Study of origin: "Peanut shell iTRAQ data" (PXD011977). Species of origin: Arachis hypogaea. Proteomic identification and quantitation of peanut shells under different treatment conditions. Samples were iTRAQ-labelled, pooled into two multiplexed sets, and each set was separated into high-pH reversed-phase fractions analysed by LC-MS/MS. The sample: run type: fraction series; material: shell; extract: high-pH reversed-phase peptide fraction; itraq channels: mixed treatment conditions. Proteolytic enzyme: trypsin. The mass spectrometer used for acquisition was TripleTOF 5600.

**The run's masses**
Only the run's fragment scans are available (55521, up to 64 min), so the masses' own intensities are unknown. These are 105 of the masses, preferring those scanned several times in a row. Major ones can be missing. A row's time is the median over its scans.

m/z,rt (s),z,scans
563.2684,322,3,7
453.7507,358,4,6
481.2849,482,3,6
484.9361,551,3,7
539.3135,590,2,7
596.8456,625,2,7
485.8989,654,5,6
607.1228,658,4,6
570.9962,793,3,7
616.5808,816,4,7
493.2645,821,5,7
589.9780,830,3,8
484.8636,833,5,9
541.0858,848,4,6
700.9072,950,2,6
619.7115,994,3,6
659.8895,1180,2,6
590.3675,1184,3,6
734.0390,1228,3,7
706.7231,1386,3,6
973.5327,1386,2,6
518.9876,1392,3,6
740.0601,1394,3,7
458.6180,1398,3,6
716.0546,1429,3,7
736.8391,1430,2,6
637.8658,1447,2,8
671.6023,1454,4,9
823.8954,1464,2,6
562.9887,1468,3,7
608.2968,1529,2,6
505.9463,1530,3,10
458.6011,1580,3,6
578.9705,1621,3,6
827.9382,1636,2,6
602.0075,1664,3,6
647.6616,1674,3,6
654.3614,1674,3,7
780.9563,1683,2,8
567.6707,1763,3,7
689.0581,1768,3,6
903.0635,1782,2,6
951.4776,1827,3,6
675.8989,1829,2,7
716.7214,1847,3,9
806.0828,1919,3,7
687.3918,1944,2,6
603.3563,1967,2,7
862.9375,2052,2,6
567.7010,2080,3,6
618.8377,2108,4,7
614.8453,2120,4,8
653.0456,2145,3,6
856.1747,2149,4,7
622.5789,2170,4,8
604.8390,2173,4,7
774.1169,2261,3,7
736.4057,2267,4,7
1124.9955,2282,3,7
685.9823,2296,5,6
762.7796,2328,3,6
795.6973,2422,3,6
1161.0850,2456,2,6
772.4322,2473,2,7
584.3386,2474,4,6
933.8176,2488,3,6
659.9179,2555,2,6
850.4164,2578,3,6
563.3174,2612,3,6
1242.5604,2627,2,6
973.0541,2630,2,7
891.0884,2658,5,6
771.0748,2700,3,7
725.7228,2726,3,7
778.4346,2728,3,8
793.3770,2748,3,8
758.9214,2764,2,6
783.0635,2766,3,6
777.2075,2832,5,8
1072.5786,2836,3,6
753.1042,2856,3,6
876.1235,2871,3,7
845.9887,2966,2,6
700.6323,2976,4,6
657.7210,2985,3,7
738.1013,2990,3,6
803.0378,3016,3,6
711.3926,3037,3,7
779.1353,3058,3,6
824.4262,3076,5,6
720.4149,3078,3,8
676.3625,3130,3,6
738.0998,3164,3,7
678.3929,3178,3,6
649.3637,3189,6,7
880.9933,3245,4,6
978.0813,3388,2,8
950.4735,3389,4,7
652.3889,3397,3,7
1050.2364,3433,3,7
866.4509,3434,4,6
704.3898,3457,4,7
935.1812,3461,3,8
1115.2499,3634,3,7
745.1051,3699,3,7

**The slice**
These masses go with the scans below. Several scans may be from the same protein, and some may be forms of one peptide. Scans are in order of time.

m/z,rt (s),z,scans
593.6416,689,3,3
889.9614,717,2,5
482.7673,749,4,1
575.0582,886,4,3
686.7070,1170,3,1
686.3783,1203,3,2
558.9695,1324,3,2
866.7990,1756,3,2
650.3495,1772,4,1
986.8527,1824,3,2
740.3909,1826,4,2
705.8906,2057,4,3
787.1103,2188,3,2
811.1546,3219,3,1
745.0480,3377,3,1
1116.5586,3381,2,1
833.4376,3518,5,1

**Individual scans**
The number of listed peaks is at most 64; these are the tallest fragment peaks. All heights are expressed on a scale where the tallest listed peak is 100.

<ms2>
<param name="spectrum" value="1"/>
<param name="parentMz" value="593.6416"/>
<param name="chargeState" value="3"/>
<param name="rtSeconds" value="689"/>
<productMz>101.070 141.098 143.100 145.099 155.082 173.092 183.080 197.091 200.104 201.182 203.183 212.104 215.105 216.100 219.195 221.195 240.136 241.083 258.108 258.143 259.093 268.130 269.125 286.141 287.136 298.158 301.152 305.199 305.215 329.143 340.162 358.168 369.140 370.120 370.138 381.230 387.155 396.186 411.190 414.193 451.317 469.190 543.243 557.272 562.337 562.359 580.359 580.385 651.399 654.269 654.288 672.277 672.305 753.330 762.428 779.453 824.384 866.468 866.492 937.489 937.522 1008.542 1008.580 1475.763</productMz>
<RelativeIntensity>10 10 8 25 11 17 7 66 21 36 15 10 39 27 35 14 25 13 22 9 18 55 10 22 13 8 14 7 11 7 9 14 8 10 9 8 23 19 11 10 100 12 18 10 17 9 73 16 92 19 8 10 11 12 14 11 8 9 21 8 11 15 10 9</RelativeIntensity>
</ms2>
Peak assignments: y1 at 451.317, y2 at 580.359, y3 at 651.399, y4 at 779.453, y5 at 866.492, y6 at 937.522, y7 at 1008.580, b2 at 215.105, b3 at 286.141, b4 at 414.193, b5 at 543.243, b6 at 672.277, y2-H2O at 562.359, y4-NH3 at 762.428, y4-H2O(2+) at 381.230, y11-H2O at 1475.763, b2-H2O at 197.091, b3-H2O at 268.130, b4-H2O at 396.186, b6-H2O at 654.269, b7-H2O at 753.330, b8-H2O at 824.384, a3 at 258.143, internal TA-H2O at 155.082, internal TA at 173.092, internal AQ at 200.104, internal SQ at 216.100, internal EE-H2O at 241.083, internal QE at 258.108, internal EE at 259.093, internal ASQ-H2O at 269.125, internal ASQ at 287.136, internal TAQ at 301.152, internal AQE at 329.143, imm Q at 101.070, whole tag at 305.215
Matches:
#1 (ac)-ATAQEEVAASQAEK(itraq8) - 99%
From: Eukaryotic translation initiation factor 3 subunit G (Ahy_A03g011034, A0A445DPD6)

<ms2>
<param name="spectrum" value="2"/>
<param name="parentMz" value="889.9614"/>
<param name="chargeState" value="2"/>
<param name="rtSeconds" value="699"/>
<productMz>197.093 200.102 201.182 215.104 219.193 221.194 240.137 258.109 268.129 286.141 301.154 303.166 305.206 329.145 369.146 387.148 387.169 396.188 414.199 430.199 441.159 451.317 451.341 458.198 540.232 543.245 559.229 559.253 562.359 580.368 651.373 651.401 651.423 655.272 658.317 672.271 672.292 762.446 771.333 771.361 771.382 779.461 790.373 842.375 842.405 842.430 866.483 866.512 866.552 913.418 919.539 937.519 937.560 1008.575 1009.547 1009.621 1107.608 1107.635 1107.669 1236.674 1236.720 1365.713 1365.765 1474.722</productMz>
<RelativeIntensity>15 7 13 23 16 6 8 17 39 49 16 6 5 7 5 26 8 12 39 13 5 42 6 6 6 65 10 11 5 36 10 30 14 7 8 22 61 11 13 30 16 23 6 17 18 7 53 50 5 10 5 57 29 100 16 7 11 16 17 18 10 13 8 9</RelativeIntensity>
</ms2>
The same neutral mass as scan 1, at another charge and at about the same time. Shared peaks include scan 1's b6, y1, y2, y3, y4, y5, y6 and y7.
Peak assignments: y1 at 451.317, y2 at 580.368, y3 at 651.401, y4 at 779.461, y5 at 866.483, y6 at 937.519, y7 at 1008.575, y8 at 1107.635, y9 at 1236.674, y10 at 1365.713, b2 at 215.104, b3 at 286.141, b4 at 414.199, b5 at 543.245, b6 at 672.292, b7 at 771.361, b8 at 842.375, b9 at 913.418, y2-H2O at 562.359, b2-H2O at 197.093, b3-H2O at 268.129, b4-H2O at 396.188, internal AQ at 200.102, internal QE at 258.109, internal TAQ at 301.154, internal AQE at 329.145
Matches:
#1 (ac)-ATAQEEVAASQAEK(itraq8) - 99%
From: Eukaryotic translation initiation factor 3 subunit G (Ahy_A03g011034, A0A445DPD6)

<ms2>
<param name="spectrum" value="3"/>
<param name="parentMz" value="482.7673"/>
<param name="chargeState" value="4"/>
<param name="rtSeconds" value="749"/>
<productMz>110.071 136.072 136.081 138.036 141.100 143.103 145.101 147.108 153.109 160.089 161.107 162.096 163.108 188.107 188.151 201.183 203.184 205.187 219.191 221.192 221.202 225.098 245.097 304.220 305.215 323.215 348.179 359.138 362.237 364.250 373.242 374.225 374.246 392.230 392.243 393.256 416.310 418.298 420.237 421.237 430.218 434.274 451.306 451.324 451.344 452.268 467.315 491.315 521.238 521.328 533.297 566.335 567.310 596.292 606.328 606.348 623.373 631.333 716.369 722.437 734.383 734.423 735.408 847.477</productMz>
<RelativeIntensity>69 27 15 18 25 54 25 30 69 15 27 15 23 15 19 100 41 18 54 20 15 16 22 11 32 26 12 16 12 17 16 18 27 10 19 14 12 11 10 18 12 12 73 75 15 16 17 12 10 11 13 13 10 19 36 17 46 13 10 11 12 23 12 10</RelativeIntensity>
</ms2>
Peak assignments: y1 at 451.324, y2 at 566.335, y3 at 623.373, y4 at 722.437, b1 at 392.243, b2 at 491.315, b3 at 606.348, b5 at 847.477, a1 at 364.250, whole tag at 305.215
Matches:
#1 (itraq8)-SVDQLPM(ox)NVGDK(itraq8) as its M+1 isotope - 85%
From: beta-glucosidase (Ahy_B07g088346, A0A444YE88)

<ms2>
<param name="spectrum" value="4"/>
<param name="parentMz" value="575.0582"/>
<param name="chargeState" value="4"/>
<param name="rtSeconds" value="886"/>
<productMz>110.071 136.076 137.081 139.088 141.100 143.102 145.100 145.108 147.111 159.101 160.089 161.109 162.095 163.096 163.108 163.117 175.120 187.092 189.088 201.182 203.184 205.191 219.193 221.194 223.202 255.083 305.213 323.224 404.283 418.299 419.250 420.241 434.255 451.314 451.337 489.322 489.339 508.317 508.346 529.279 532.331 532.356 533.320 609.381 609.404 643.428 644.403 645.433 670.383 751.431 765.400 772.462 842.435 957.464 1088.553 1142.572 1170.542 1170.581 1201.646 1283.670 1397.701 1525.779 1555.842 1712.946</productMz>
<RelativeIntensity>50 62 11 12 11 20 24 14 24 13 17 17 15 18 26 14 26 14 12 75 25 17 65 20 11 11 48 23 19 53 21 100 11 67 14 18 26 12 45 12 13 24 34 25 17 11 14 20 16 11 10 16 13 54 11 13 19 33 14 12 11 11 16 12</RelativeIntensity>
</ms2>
Peak assignments: y1 at 451.314, y2 at 508.346, y3 at 609.381, y4 at 772.462, b1 at 420.241, b2 at 533.320, b3 at 670.383, b5 at 842.435, b6 at 957.464, b8 at 1170.581, b9 at 1283.670, b10 at 1397.701, b11 at 1525.779, imm H at 110.071, imm Y at 136.076, whole tag at 305.213, imm Y M+1 at 137.081
Matches:
#1 (itraq8)-DIHGN(deam)DVNLNQYTGK(itraq8) - 95%
From: Glutathione peroxidase (Ahy_A03g010788, A0A445DNI0)

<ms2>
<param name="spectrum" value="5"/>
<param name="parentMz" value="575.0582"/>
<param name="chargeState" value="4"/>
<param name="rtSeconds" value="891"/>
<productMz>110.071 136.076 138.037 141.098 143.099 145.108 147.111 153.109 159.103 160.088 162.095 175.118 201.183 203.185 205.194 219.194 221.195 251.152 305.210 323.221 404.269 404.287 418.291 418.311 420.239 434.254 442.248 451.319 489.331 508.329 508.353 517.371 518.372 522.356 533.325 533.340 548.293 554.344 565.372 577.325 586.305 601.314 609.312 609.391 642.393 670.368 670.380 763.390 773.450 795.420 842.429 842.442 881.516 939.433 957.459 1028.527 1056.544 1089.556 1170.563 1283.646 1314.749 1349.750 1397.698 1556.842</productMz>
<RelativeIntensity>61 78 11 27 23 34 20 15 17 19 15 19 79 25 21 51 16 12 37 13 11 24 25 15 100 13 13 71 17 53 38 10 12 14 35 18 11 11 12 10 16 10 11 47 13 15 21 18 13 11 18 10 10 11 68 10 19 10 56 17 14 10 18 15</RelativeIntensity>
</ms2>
Same precursor as scan 4 and at about the same time. Shared peaks include that scan's b3, b5, b6, b8, b9, b10, y1 and y3.
Peak assignments: y1 at 451.319, y3 at 609.391, b1 at 420.239, b2 at 533.325, b3 at 670.380, b5 at 842.429, b6 at 957.459, b7 at 1056.544, b8 at 1170.563, b9 at 1283.646, b10 at 1397.698, b11(2+) at 763.390, y5-NH3(2+) at 442.248, b6-H2O at 939.433, a3 at 642.393, a7 at 1028.527, internal IH at 251.152, imm H at 110.071, imm Y at 136.076, whole tag at 305.210
Matches:
#1 (itraq8)-DIHGN(deam)DVNLNQYTGK(itraq8) - 98%
From: Glutathione peroxidase (Ahy_A03g010788, A0A445DNI0)

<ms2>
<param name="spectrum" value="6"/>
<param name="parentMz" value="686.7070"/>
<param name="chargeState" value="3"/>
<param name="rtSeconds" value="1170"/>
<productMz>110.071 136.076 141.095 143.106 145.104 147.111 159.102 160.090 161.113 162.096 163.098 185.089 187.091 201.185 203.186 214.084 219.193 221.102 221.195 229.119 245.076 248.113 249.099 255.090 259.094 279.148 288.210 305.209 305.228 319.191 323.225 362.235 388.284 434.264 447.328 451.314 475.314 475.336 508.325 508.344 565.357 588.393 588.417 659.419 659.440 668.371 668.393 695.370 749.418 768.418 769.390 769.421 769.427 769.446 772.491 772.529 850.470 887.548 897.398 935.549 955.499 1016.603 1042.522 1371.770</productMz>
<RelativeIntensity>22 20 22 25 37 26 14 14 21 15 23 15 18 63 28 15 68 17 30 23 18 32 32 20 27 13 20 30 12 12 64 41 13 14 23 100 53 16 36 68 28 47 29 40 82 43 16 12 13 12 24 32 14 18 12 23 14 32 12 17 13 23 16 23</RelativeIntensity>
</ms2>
Peak assignments: y1 at 451.314, y2 at 508.344, y3 at 668.371, y4 at 769.421, y6 at 955.499, y7 at 1042.522, b1 at 362.235, b2 at 475.314, b3 at 588.393, b4 at 659.440, b5 at 772.529, b6 at 887.548, b7 at 1016.603, a2 at 447.328
Matches:
#1 (itraq8)-GILAIDESN(deam)ATC(cam)GK(itraq8) - 95%
From: Fructose-bisphosphate aldolase (Ahy_B09g099913, A0A444XV97)

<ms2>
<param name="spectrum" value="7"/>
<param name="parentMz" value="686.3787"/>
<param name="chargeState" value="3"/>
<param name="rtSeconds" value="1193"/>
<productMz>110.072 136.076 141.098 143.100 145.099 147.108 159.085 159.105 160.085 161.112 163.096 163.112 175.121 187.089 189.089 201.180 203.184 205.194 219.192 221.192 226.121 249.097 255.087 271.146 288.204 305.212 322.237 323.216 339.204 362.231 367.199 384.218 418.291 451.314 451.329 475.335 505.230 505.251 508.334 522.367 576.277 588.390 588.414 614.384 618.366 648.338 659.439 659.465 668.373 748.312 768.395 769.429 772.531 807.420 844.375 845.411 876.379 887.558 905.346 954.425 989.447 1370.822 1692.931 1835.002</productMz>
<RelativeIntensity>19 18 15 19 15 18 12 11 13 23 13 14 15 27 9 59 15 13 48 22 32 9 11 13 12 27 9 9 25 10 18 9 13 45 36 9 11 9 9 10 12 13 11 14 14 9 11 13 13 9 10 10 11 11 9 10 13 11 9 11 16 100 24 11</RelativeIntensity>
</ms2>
Against scan 6, this peptide measures about 0.98 Da lighter. The peaks in common include scan 6's b1, b4, b5, b6, y1, y2, y3 and y4.
Peak assignments: y1 at 451.314, y2 at 508.334, y3 at 668.373, y4 at 769.429, b1 at 362.231, b3 at 588.414, b4 at 659.439, b5 at 772.531, b6 at 887.558, whole tag at 305.212
Matches:
#1 (itraq8)-GILAIDESNATC(cam)GK(itraq8) - 90%
From: Fructose-bisphosphate aldolase (Ahy_B09g099913, A0A444XV97)

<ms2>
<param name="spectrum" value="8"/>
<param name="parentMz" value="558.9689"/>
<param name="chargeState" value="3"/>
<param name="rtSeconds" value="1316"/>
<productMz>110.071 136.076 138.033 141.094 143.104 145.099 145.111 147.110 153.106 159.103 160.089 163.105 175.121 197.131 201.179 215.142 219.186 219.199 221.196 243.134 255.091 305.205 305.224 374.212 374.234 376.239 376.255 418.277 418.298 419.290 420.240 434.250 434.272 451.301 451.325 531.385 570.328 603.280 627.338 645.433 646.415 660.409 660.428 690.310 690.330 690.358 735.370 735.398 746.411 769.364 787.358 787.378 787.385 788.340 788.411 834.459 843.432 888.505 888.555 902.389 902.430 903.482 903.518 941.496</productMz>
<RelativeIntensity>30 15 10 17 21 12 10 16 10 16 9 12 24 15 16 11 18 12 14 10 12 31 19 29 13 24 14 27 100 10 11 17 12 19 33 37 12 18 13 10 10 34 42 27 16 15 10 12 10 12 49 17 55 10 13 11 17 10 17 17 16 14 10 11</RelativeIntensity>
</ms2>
Peak assignments: y1 at 175.121, y3 at 374.212, y5 at 603.280, y6 at 690.310, y7 at 787.378, y8 at 902.389, b1 at 418.298, b2 at 531.385, b3 at 660.428, y7-H2O at 769.364
Matches:
#1 (itraq8)-ILEIDPSNDQAR - 99%
From: Helicase C-terminal domain-containing protein (Ahy_A01g000651, A0A445EKZ1)

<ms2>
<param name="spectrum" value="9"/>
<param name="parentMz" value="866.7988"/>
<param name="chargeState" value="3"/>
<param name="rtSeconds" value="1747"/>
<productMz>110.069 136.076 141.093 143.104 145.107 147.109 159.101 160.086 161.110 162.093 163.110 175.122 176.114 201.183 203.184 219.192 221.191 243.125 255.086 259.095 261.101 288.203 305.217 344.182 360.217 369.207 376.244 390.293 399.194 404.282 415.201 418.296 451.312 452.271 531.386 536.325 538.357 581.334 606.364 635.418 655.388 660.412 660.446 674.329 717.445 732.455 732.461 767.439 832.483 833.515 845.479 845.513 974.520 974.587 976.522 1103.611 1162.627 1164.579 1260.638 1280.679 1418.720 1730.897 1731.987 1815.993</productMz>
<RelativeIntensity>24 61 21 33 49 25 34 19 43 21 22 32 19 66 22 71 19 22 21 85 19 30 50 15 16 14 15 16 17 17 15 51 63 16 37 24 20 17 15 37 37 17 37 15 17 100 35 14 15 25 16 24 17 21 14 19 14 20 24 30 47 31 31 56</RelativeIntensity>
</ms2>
Peak assignments: y1 at 451.312, y2 at 538.357, y3 at 635.418, y4 at 732.455, y5 at 833.515, b1 at 418.296, b2 at 531.386, b3 at 660.412, b4 at 717.445, b5 at 845.513, b7 at 1103.611, b10 at 1418.720, imm Y at 136.076, whole tag at 305.217
Matches:
#1 (itraq8)-LLEGQEEEDAYALTPPSK(itraq8) - 99%
From: Uncharacterized protein (Ahy_B03g063158, A0A444ZWI3)

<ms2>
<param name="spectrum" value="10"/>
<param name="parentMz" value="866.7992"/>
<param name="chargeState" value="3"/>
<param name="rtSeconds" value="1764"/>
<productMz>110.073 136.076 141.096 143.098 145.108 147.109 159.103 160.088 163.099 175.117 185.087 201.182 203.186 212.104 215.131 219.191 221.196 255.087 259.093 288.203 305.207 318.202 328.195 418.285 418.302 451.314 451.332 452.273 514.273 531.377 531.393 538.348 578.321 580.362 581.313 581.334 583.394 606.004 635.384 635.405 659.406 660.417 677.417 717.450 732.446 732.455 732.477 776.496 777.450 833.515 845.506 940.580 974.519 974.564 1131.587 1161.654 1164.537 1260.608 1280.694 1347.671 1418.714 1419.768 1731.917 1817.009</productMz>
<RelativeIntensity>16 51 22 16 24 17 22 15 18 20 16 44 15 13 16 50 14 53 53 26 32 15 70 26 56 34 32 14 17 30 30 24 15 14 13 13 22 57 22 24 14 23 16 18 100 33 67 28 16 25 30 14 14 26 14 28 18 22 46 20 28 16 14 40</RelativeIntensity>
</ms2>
The same precursor as scan 9 and at about the same time. Recurring here: that scan's b4, b5, b10, y1, y2, y3, y4 and y5.
Peak assignments: y1 at 451.314, y2 at 538.348, y3 at 635.405, y3(2+) at 318.202, y4 at 732.455, y5 at 833.515, b1 at 418.302, b2 at 531.377, b3 at 660.417, b4 at 717.450, b5 at 845.506, b6 at 974.564, b9 at 1347.671, b10 at 1418.714, imm Y at 136.076
Matches:
#1 (itraq8)-LLEGQEEEDAYALTPPSK(itraq8) - 99%
From: Uncharacterized protein (Ahy_B03g063158, A0A444ZWI3)

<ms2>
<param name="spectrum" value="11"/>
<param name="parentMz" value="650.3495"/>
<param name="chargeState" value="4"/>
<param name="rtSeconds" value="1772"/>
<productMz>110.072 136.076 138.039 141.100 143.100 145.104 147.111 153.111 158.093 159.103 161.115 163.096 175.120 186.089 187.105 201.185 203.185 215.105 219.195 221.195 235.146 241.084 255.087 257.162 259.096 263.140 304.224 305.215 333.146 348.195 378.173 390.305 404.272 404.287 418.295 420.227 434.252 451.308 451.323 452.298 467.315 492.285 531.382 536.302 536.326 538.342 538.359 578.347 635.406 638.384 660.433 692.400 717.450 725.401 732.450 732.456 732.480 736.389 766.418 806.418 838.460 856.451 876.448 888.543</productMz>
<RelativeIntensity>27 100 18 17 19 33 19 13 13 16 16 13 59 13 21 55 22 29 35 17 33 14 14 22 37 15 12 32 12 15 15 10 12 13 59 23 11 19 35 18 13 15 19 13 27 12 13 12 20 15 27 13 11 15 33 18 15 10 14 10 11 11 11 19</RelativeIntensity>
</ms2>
The same neutral mass as scan 9, in a different charge state and at about the same time. Shared peaks include scan 9's b1, b2, b4, y1, y2, y3 and y4.
Peak assignments: y1 at 451.323, y2 at 538.359, y3 at 635.406, y4 at 732.456, b1 at 418.295, b2 at 531.382, b3 at 660.433, b4 at 717.450, a1 at 390.305, internal YAL at 348.195, imm Y at 136.076, whole tag at 305.215
Matches:
#1 (itraq8)-LLEGQEEEDAYALTPPSK(itraq8) - 90%
From: Uncharacterized protein (Ahy_B03g063158, A0A444ZWI3)

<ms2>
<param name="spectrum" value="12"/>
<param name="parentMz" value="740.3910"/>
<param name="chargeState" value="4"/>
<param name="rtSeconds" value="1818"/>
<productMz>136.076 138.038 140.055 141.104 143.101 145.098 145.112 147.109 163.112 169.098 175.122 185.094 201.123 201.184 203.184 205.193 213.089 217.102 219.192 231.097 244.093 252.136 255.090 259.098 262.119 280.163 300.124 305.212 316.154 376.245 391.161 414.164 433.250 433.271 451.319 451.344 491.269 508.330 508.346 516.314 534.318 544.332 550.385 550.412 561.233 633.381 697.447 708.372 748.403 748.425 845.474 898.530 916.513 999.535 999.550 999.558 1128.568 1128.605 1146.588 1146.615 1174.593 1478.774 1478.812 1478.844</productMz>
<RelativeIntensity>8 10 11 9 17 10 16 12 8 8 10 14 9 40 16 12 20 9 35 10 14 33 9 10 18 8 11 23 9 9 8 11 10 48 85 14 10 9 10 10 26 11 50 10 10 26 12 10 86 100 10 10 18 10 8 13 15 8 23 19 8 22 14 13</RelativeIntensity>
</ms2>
Peak assignments: y1 at 451.319, y2 at 550.385, y3 at 697.447, y5 at 898.530, b1 at 433.271, b2 at 534.318, b3 at 633.381, b4 at 748.425, b5 at 845.474, b6 at 916.513, b8 at 1146.588, b2-H2O at 516.314, b7-H2O at 999.535, b8-H2O at 1128.568, internal FNE at 391.161, internal NPDS at 414.164, internal PDSNF at 561.233, whole tag at 305.212
Matches:
#1 (itraq8)-QTVDPATEVVFNENPDSNFVK(itraq8) - 99%
From: beta-glucosidase (Ahy_B07g088346, A0A444YE88)

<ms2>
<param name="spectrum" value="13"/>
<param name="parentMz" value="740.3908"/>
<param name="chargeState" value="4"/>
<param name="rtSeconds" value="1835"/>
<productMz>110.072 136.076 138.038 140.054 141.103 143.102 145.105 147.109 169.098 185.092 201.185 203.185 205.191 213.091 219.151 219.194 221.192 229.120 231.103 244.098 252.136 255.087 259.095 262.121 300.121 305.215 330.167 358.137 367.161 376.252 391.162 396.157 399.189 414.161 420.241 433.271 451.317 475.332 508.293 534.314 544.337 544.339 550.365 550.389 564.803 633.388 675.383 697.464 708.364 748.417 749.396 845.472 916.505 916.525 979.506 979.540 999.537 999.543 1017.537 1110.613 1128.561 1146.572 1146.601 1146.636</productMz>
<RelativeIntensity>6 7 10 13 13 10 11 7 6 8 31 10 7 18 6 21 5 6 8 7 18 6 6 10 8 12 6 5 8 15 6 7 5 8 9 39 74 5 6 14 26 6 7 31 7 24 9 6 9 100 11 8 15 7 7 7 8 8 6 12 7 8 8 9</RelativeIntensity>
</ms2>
The same precursor as scan 12 and at about the same time. The peaks in common include scan 12's b2, b3, b4, b5, b6, b8, y1 and y2.
Peak assignments: y1 at 451.317, y2 at 550.389, y3 at 697.464, y7 at 1110.613, b1 at 433.271, b2 at 534.314, b3 at 633.388, b4 at 748.417, b5 at 845.472, b6 at 916.505, b7 at 1017.537, b8 at 1146.601, b7-H2O at 999.543, internal PA-CO at 141.103, internal PA at 169.098, internal EV at 229.120, internal FN at 262.121, internal PDS at 300.121, internal TEV at 330.167, internal NEN at 358.137, internal FNE at 391.162, internal PATE at 399.189, internal NPDS at 414.161, whole tag at 305.215
Matches:
#1 (itraq8)-QTVDPATEVVFNENPDSNFVK(itraq8) - 99%
From: beta-glucosidase (Ahy_B07g088346, A0A444YE88)

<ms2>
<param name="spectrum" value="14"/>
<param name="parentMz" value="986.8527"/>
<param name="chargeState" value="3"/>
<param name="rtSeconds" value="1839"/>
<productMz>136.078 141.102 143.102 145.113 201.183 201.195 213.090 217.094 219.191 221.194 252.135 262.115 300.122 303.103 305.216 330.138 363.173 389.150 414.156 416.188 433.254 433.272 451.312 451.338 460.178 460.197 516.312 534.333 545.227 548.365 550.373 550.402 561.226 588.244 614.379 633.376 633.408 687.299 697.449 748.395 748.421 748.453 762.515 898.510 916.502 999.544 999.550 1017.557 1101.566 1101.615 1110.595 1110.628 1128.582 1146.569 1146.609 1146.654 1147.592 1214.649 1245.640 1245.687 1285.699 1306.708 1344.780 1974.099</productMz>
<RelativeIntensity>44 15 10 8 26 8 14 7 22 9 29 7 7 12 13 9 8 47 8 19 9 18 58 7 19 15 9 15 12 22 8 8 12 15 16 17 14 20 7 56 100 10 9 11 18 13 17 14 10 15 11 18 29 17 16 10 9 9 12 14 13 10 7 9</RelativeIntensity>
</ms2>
The same neutral mass as scan 12, at another charge and at about the same time. Recurring here: that scan's b1, b3, b4, b6, b8, y1, y2 and y3.
Peak assignments: y1 at 451.312, y2 at 550.373, y3 at 697.449, y7 at 1110.595, b1 at 433.272, b3 at 633.376, b4 at 748.421, b6 at 916.502, b7 at 1017.557, b8 at 1146.609, b9 at 1245.640, b2-H2O at 516.312, b6-H2O at 898.510, b7-H2O at 999.544, b8-H2O at 1128.582, internal NPDS at 414.156, internal PDSNF at 561.226
Matches:
#1 (itraq8)-QTVDPATEVVFNENPDSNFVK(itraq8) - 99%
From: beta-glucosidase (Ahy_B07g088346, A0A444YE88)

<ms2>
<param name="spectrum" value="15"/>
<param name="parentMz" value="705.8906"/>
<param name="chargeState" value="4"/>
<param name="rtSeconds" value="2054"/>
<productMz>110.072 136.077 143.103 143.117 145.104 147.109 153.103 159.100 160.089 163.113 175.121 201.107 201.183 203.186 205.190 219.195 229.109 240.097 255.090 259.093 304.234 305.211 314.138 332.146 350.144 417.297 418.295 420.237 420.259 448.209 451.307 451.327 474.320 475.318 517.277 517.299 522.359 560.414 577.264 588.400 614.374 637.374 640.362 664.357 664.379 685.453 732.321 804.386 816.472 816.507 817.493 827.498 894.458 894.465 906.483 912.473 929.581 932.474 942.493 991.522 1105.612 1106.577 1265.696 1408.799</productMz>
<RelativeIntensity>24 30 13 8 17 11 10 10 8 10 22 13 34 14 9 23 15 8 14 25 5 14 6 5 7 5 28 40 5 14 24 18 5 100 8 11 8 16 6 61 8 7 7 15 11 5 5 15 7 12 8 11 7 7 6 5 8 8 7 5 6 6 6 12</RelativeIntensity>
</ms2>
Peak assignments: y1 at 451.327, y2 at 614.374, y4 at 827.498, b1 at 418.295, b2 at 475.318, b3 at 588.400, b4 at 685.453, b5 at 816.507, b6 at 929.581, a3 at 560.414, internal HGH at 332.146, imm H at 110.072, imm Y at 136.077, whole tag at 305.211
Matches:
#1 (itraq8)-LGIPMIYGIDAVHGHN(deam)NVYK(itraq8) - 50%
#2 (itraq8)-LGIPMIYGIDAVHGHNNVYK(itraq8) as its M+1 isotope - 25%
A deamidated peptide is hard to tell from a heavier isotope of the unmodified one.
From: beta-glucosidase (Ahy_B07g088346, A0A444YE88), if the peptide is right

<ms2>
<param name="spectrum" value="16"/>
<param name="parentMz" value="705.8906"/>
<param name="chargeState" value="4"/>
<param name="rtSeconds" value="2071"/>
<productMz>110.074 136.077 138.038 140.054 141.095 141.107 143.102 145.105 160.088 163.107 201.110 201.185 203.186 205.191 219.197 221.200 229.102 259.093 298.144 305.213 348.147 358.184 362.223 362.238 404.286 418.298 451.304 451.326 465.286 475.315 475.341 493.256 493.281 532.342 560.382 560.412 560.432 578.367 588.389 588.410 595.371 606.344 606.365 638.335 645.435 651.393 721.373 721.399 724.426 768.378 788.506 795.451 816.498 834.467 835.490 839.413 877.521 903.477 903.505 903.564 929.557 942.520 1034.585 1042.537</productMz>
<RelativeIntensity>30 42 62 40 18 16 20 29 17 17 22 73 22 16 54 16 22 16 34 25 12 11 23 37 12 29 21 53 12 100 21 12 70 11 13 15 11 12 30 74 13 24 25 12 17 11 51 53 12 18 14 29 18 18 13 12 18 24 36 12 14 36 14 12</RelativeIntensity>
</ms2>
Peak assignments: y1 at 451.326, y5 at 942.520, b1 at 418.298, b2 at 475.315, b3 at 588.410, b5 at 816.498, a3 at 560.412, a5 at 788.506, imm H at 110.074, imm Y at 136.077, whole tag at 305.213
Matches:
#1 (itraq8)-LGIPMIYGIDAVHGHNN(deam)VYK(itraq8) - 25%
#2 (itraq8)-LGIPMIYGIDAVHGHN(deam)NVYK(itraq8) - 25%
The site of the modification is ambiguous.
From: beta-glucosidase (Ahy_B07g088346, A0A444YE88), if the peptide is right

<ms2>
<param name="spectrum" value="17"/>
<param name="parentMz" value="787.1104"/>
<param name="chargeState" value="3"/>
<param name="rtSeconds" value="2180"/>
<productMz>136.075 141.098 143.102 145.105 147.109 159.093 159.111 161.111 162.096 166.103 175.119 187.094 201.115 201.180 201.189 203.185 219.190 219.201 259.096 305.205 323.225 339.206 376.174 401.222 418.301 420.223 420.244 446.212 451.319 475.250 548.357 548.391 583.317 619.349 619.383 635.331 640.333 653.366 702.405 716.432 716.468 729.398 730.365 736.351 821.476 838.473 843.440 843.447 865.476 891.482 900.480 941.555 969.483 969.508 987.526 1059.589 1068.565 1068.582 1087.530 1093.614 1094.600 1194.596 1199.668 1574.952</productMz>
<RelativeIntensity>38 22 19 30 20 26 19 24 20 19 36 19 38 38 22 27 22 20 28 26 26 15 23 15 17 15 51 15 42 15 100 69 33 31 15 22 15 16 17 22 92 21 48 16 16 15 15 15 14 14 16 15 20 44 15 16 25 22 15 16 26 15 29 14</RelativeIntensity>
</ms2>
Peak assignments: y1 at 451.319, y4 at 716.468, b1 at 420.244, b3 at 730.365, b4 at 843.447, b5 at 900.480, b6 at 987.526, b8 at 1199.668, y7-H2O at 941.555, b6-H2O at 969.508, b7-H2O at 1068.565, imm Y at 136.075
Matches:
#1 (itraq8)-N(deam)YFIGSVLSGGGSVPAPK(itraq8) - 90%
From: beta-glucosidase (Ahy_B07g088346, A0A444YE88)

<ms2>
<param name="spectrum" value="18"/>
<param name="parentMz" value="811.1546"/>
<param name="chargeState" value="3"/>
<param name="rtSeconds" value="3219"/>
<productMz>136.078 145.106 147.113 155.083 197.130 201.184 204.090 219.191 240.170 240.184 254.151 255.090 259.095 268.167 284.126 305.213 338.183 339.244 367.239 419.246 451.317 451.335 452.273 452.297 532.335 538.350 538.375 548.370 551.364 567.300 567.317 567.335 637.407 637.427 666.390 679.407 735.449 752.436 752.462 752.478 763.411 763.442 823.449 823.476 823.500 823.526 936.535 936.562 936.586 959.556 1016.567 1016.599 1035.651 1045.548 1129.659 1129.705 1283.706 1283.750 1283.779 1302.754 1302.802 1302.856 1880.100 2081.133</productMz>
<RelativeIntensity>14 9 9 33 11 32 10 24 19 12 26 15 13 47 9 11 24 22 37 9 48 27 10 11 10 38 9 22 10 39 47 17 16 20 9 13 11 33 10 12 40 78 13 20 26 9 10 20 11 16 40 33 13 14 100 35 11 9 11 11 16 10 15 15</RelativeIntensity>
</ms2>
Peak assignments: y1 at 451.317, y2 at 538.350, y3 at 637.427, y4 at 752.436, y5 at 823.476, y6 at 936.562, y7 at 1035.651, y10 at 1302.802, b1 at 452.273, b2 at 567.300, b4 at 763.442, b6 at 959.556, b7 at 1016.567, b8 at 1129.659, b10 at 1283.750, internal PVG at 254.151, internal GIP at 268.167, whole tag at 305.213
Matches:
#1 (itraq8)-FDPVPVGIPGIVIADVSK(itraq8) - 99%
From: Subtilisin-like protease (Ahy_A04g020354, A0A445DHJ8)

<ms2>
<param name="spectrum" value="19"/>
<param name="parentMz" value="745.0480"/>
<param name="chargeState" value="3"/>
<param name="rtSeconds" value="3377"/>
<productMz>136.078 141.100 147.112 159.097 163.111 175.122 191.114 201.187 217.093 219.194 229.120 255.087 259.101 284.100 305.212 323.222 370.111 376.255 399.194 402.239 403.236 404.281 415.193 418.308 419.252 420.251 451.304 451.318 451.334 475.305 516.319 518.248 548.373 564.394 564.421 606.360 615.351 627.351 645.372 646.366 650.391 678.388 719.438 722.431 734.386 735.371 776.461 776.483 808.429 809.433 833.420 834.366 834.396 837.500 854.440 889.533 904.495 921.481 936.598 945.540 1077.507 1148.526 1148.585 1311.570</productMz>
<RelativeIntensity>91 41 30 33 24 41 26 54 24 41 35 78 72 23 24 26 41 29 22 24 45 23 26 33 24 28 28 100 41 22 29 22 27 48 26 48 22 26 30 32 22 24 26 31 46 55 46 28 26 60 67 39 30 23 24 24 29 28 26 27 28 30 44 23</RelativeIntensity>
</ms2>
Peak assignments: y1 at 175.122, y3 at 403.236, y4 at 516.319, y5 at 645.372, y6 at 808.429, b1 at 419.252, b5 at 833.420, b8 at 1148.526, y5-H2O at 627.351, y7-NH3 at 904.495, imm Y at 136.078, y6 M+1 at 809.433
Matches:
#1 (itraq8)-NAEDVAEDYLYELIDR as its M+1 isotope - 35%
From: Disease resistance protein winged helix domain-containing protein (Ahy_B07g088149, A0A444YDU3), if the peptide is right

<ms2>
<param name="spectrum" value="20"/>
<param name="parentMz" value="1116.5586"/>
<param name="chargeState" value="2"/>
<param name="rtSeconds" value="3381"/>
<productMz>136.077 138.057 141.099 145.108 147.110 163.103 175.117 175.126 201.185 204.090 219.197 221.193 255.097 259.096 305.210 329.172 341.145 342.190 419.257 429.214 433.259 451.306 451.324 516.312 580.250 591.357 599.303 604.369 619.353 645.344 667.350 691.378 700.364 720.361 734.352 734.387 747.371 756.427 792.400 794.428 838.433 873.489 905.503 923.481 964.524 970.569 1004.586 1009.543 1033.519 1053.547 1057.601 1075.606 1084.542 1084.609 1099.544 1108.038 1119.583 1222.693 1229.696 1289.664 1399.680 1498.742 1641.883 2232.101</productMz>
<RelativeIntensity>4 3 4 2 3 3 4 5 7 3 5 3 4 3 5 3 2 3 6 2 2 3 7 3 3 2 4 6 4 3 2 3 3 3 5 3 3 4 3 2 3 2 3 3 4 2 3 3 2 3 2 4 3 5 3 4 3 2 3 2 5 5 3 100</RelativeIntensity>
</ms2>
Peak assignments: y1 at 175.117, y4 at 516.312, y5 at 645.344, y11 at 1399.680, y12 at 1498.742, b1 at 419.257, b4 at 734.352, b7 at 1033.519, precursor-NH3(2+) at 1108.038, precursor at 2232.101, imm Y at 136.077, whole tag at 305.210
Matches:
#1 (itraq8)-NAEDVAEDYLYELIDR - 90%
From: Disease resistance protein winged helix domain-containing protein (Ahy_B07g088149, A0A444YDU3)

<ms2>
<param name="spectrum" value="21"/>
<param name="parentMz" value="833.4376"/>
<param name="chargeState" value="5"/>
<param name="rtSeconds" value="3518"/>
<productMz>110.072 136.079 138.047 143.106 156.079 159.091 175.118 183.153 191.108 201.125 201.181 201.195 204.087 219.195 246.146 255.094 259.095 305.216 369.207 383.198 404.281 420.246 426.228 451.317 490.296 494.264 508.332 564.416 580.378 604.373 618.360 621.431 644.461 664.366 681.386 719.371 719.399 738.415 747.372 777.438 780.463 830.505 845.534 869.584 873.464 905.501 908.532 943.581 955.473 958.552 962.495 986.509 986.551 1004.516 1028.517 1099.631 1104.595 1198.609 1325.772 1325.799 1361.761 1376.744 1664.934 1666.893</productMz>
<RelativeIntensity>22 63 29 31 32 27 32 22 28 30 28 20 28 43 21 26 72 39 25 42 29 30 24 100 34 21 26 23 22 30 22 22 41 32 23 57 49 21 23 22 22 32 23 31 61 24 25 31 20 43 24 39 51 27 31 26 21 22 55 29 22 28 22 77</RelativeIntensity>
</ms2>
Peak assignments: y1 at 451.317, y4 at 830.505, y5 at 943.581, y9 at 1325.772, y18(2+) at 1198.609, b1 at 420.246, b3 at 604.373, b4 at 719.399, b6 at 873.464, b7 at 986.551, b8 at 1099.631, a7 at 958.552, imm H at 110.072, whole tag at 305.216
Matches:
#1 (itraq8)-DALDPGLIFDAGYNDYLGFLC(cam)TTPGIDIHEIK(itraq8) as its M+1 isotope - 80%
#2 (itraq8)-DALDPGLIFDAGYN(deam)DYLGFLC(cam)TTPGIDIHEIK(itraq8) - 10%
A deamidated peptide is hard to tell from a heavier isotope of the unmodified one.
From: Subtilisin-like protease (Ahy_A04g020354, A0A445DHJ8)

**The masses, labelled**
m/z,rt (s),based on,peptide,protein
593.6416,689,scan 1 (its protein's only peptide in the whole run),(ac)-ATAQEEVAASQAEK(itraq8),Eukaryotic translation initiation factor 3 subunit G (A0A445DPD6) (rests on one peptide)
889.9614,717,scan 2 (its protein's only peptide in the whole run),(ac)-ATAQEEVAASQAEK(itraq8),Eukaryotic translation initiation factor 3 subunit G (A0A445DPD6) (rests on one peptide)
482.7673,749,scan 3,(itraq8)-SVDQLPM(ox)NVGDK(itraq8) as its M+1 isotope,beta-glucosidase (A0A444YE88)
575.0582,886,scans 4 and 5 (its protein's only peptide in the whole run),(itraq8)-DIHGN(deam)DVNLNQYTGK(itraq8),Glutathione peroxidase (A0A445DNI0) (rests on one peptide)
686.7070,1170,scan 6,(itraq8)-GILAIDESN(deam)ATC(cam)GK(itraq8),Fructose-bisphosphate aldolase (A0A444XV97)
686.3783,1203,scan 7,(itraq8)-GILAIDESNATC(cam)GK(itraq8),Fructose-bisphosphate aldolase (A0A444XV97)
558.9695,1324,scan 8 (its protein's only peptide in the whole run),(itraq8)-ILEIDPSNDQAR,Helicase C-terminal domain-containing protein (A0A445EKZ1) (rests on one peptide)
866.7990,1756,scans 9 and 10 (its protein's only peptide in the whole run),(itraq8)-LLEGQEEEDAYALTPPSK(itraq8),Uncharacterized protein (A0A444ZWI3) (rests on one peptide)
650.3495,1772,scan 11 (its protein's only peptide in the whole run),(itraq8)-LLEGQEEEDAYALTPPSK(itraq8),Uncharacterized protein (A0A444ZWI3) (rests on one peptide)
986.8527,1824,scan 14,(itraq8)-QTVDPATEVVFNENPDSNFVK(itraq8),beta-glucosidase (A0A444YE88)
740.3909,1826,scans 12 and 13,(itraq8)-QTVDPATEVVFNENPDSNFVK(itraq8),beta-glucosidase (A0A444YE88)
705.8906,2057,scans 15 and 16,(itraq8)-LGIPMIYGIDAVHGHN(deam)NVYK(itraq8) (only a guess),"beta-glucosidase (A0A444YE88), if the peptide is right"
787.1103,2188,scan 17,(itraq8)-N(deam)YFIGSVLSGGGSVPAPK(itraq8),beta-glucosidase (A0A444YE88)
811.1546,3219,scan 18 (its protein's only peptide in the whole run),(itraq8)-FDPVPVGIPGIVIADVSK(itraq8),Subtilisin-like protease (A0A445DHJ8) (rests on one peptide)
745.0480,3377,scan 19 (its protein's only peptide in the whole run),(itraq8)-NAEDVAEDYLYELIDR as its M+1 isotope (only a guess),"Disease resistance protein winged helix domain-containing protein (A0A444YDU3), if the peptide is right (rests on one peptide)"
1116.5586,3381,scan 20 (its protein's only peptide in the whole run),(itraq8)-NAEDVAEDYLYELIDR,Disease resistance protein winged helix domain-containing protein (A0A444YDU3) (rests on one peptide)
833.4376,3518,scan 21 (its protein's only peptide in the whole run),(itraq8)-DALDPGLIFDAGYNDYLGFLC(cam)TTPGIDIHEIK(itraq8) as its M+1 isotope (uncertain),Subtilisin-like protease (A0A445DHJ8) (rests on one peptide)

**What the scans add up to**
- Scans 3, 12, 13, 14 and 17: 3 peptides of beta-glucosidase (Ahy_B07g088346, A0A444YE88). These scans cover residues 73-90, 479-499 and 600-611 of its 630 residues. Scans 15 and 16 may belong here too.
- Scans 18 and 21: 2 peptides of Subtilisin-like protease (Ahy_A04g020354, A0A445DHJ8). These scans cover residues 552-569 and 744-775 of its 890 residues.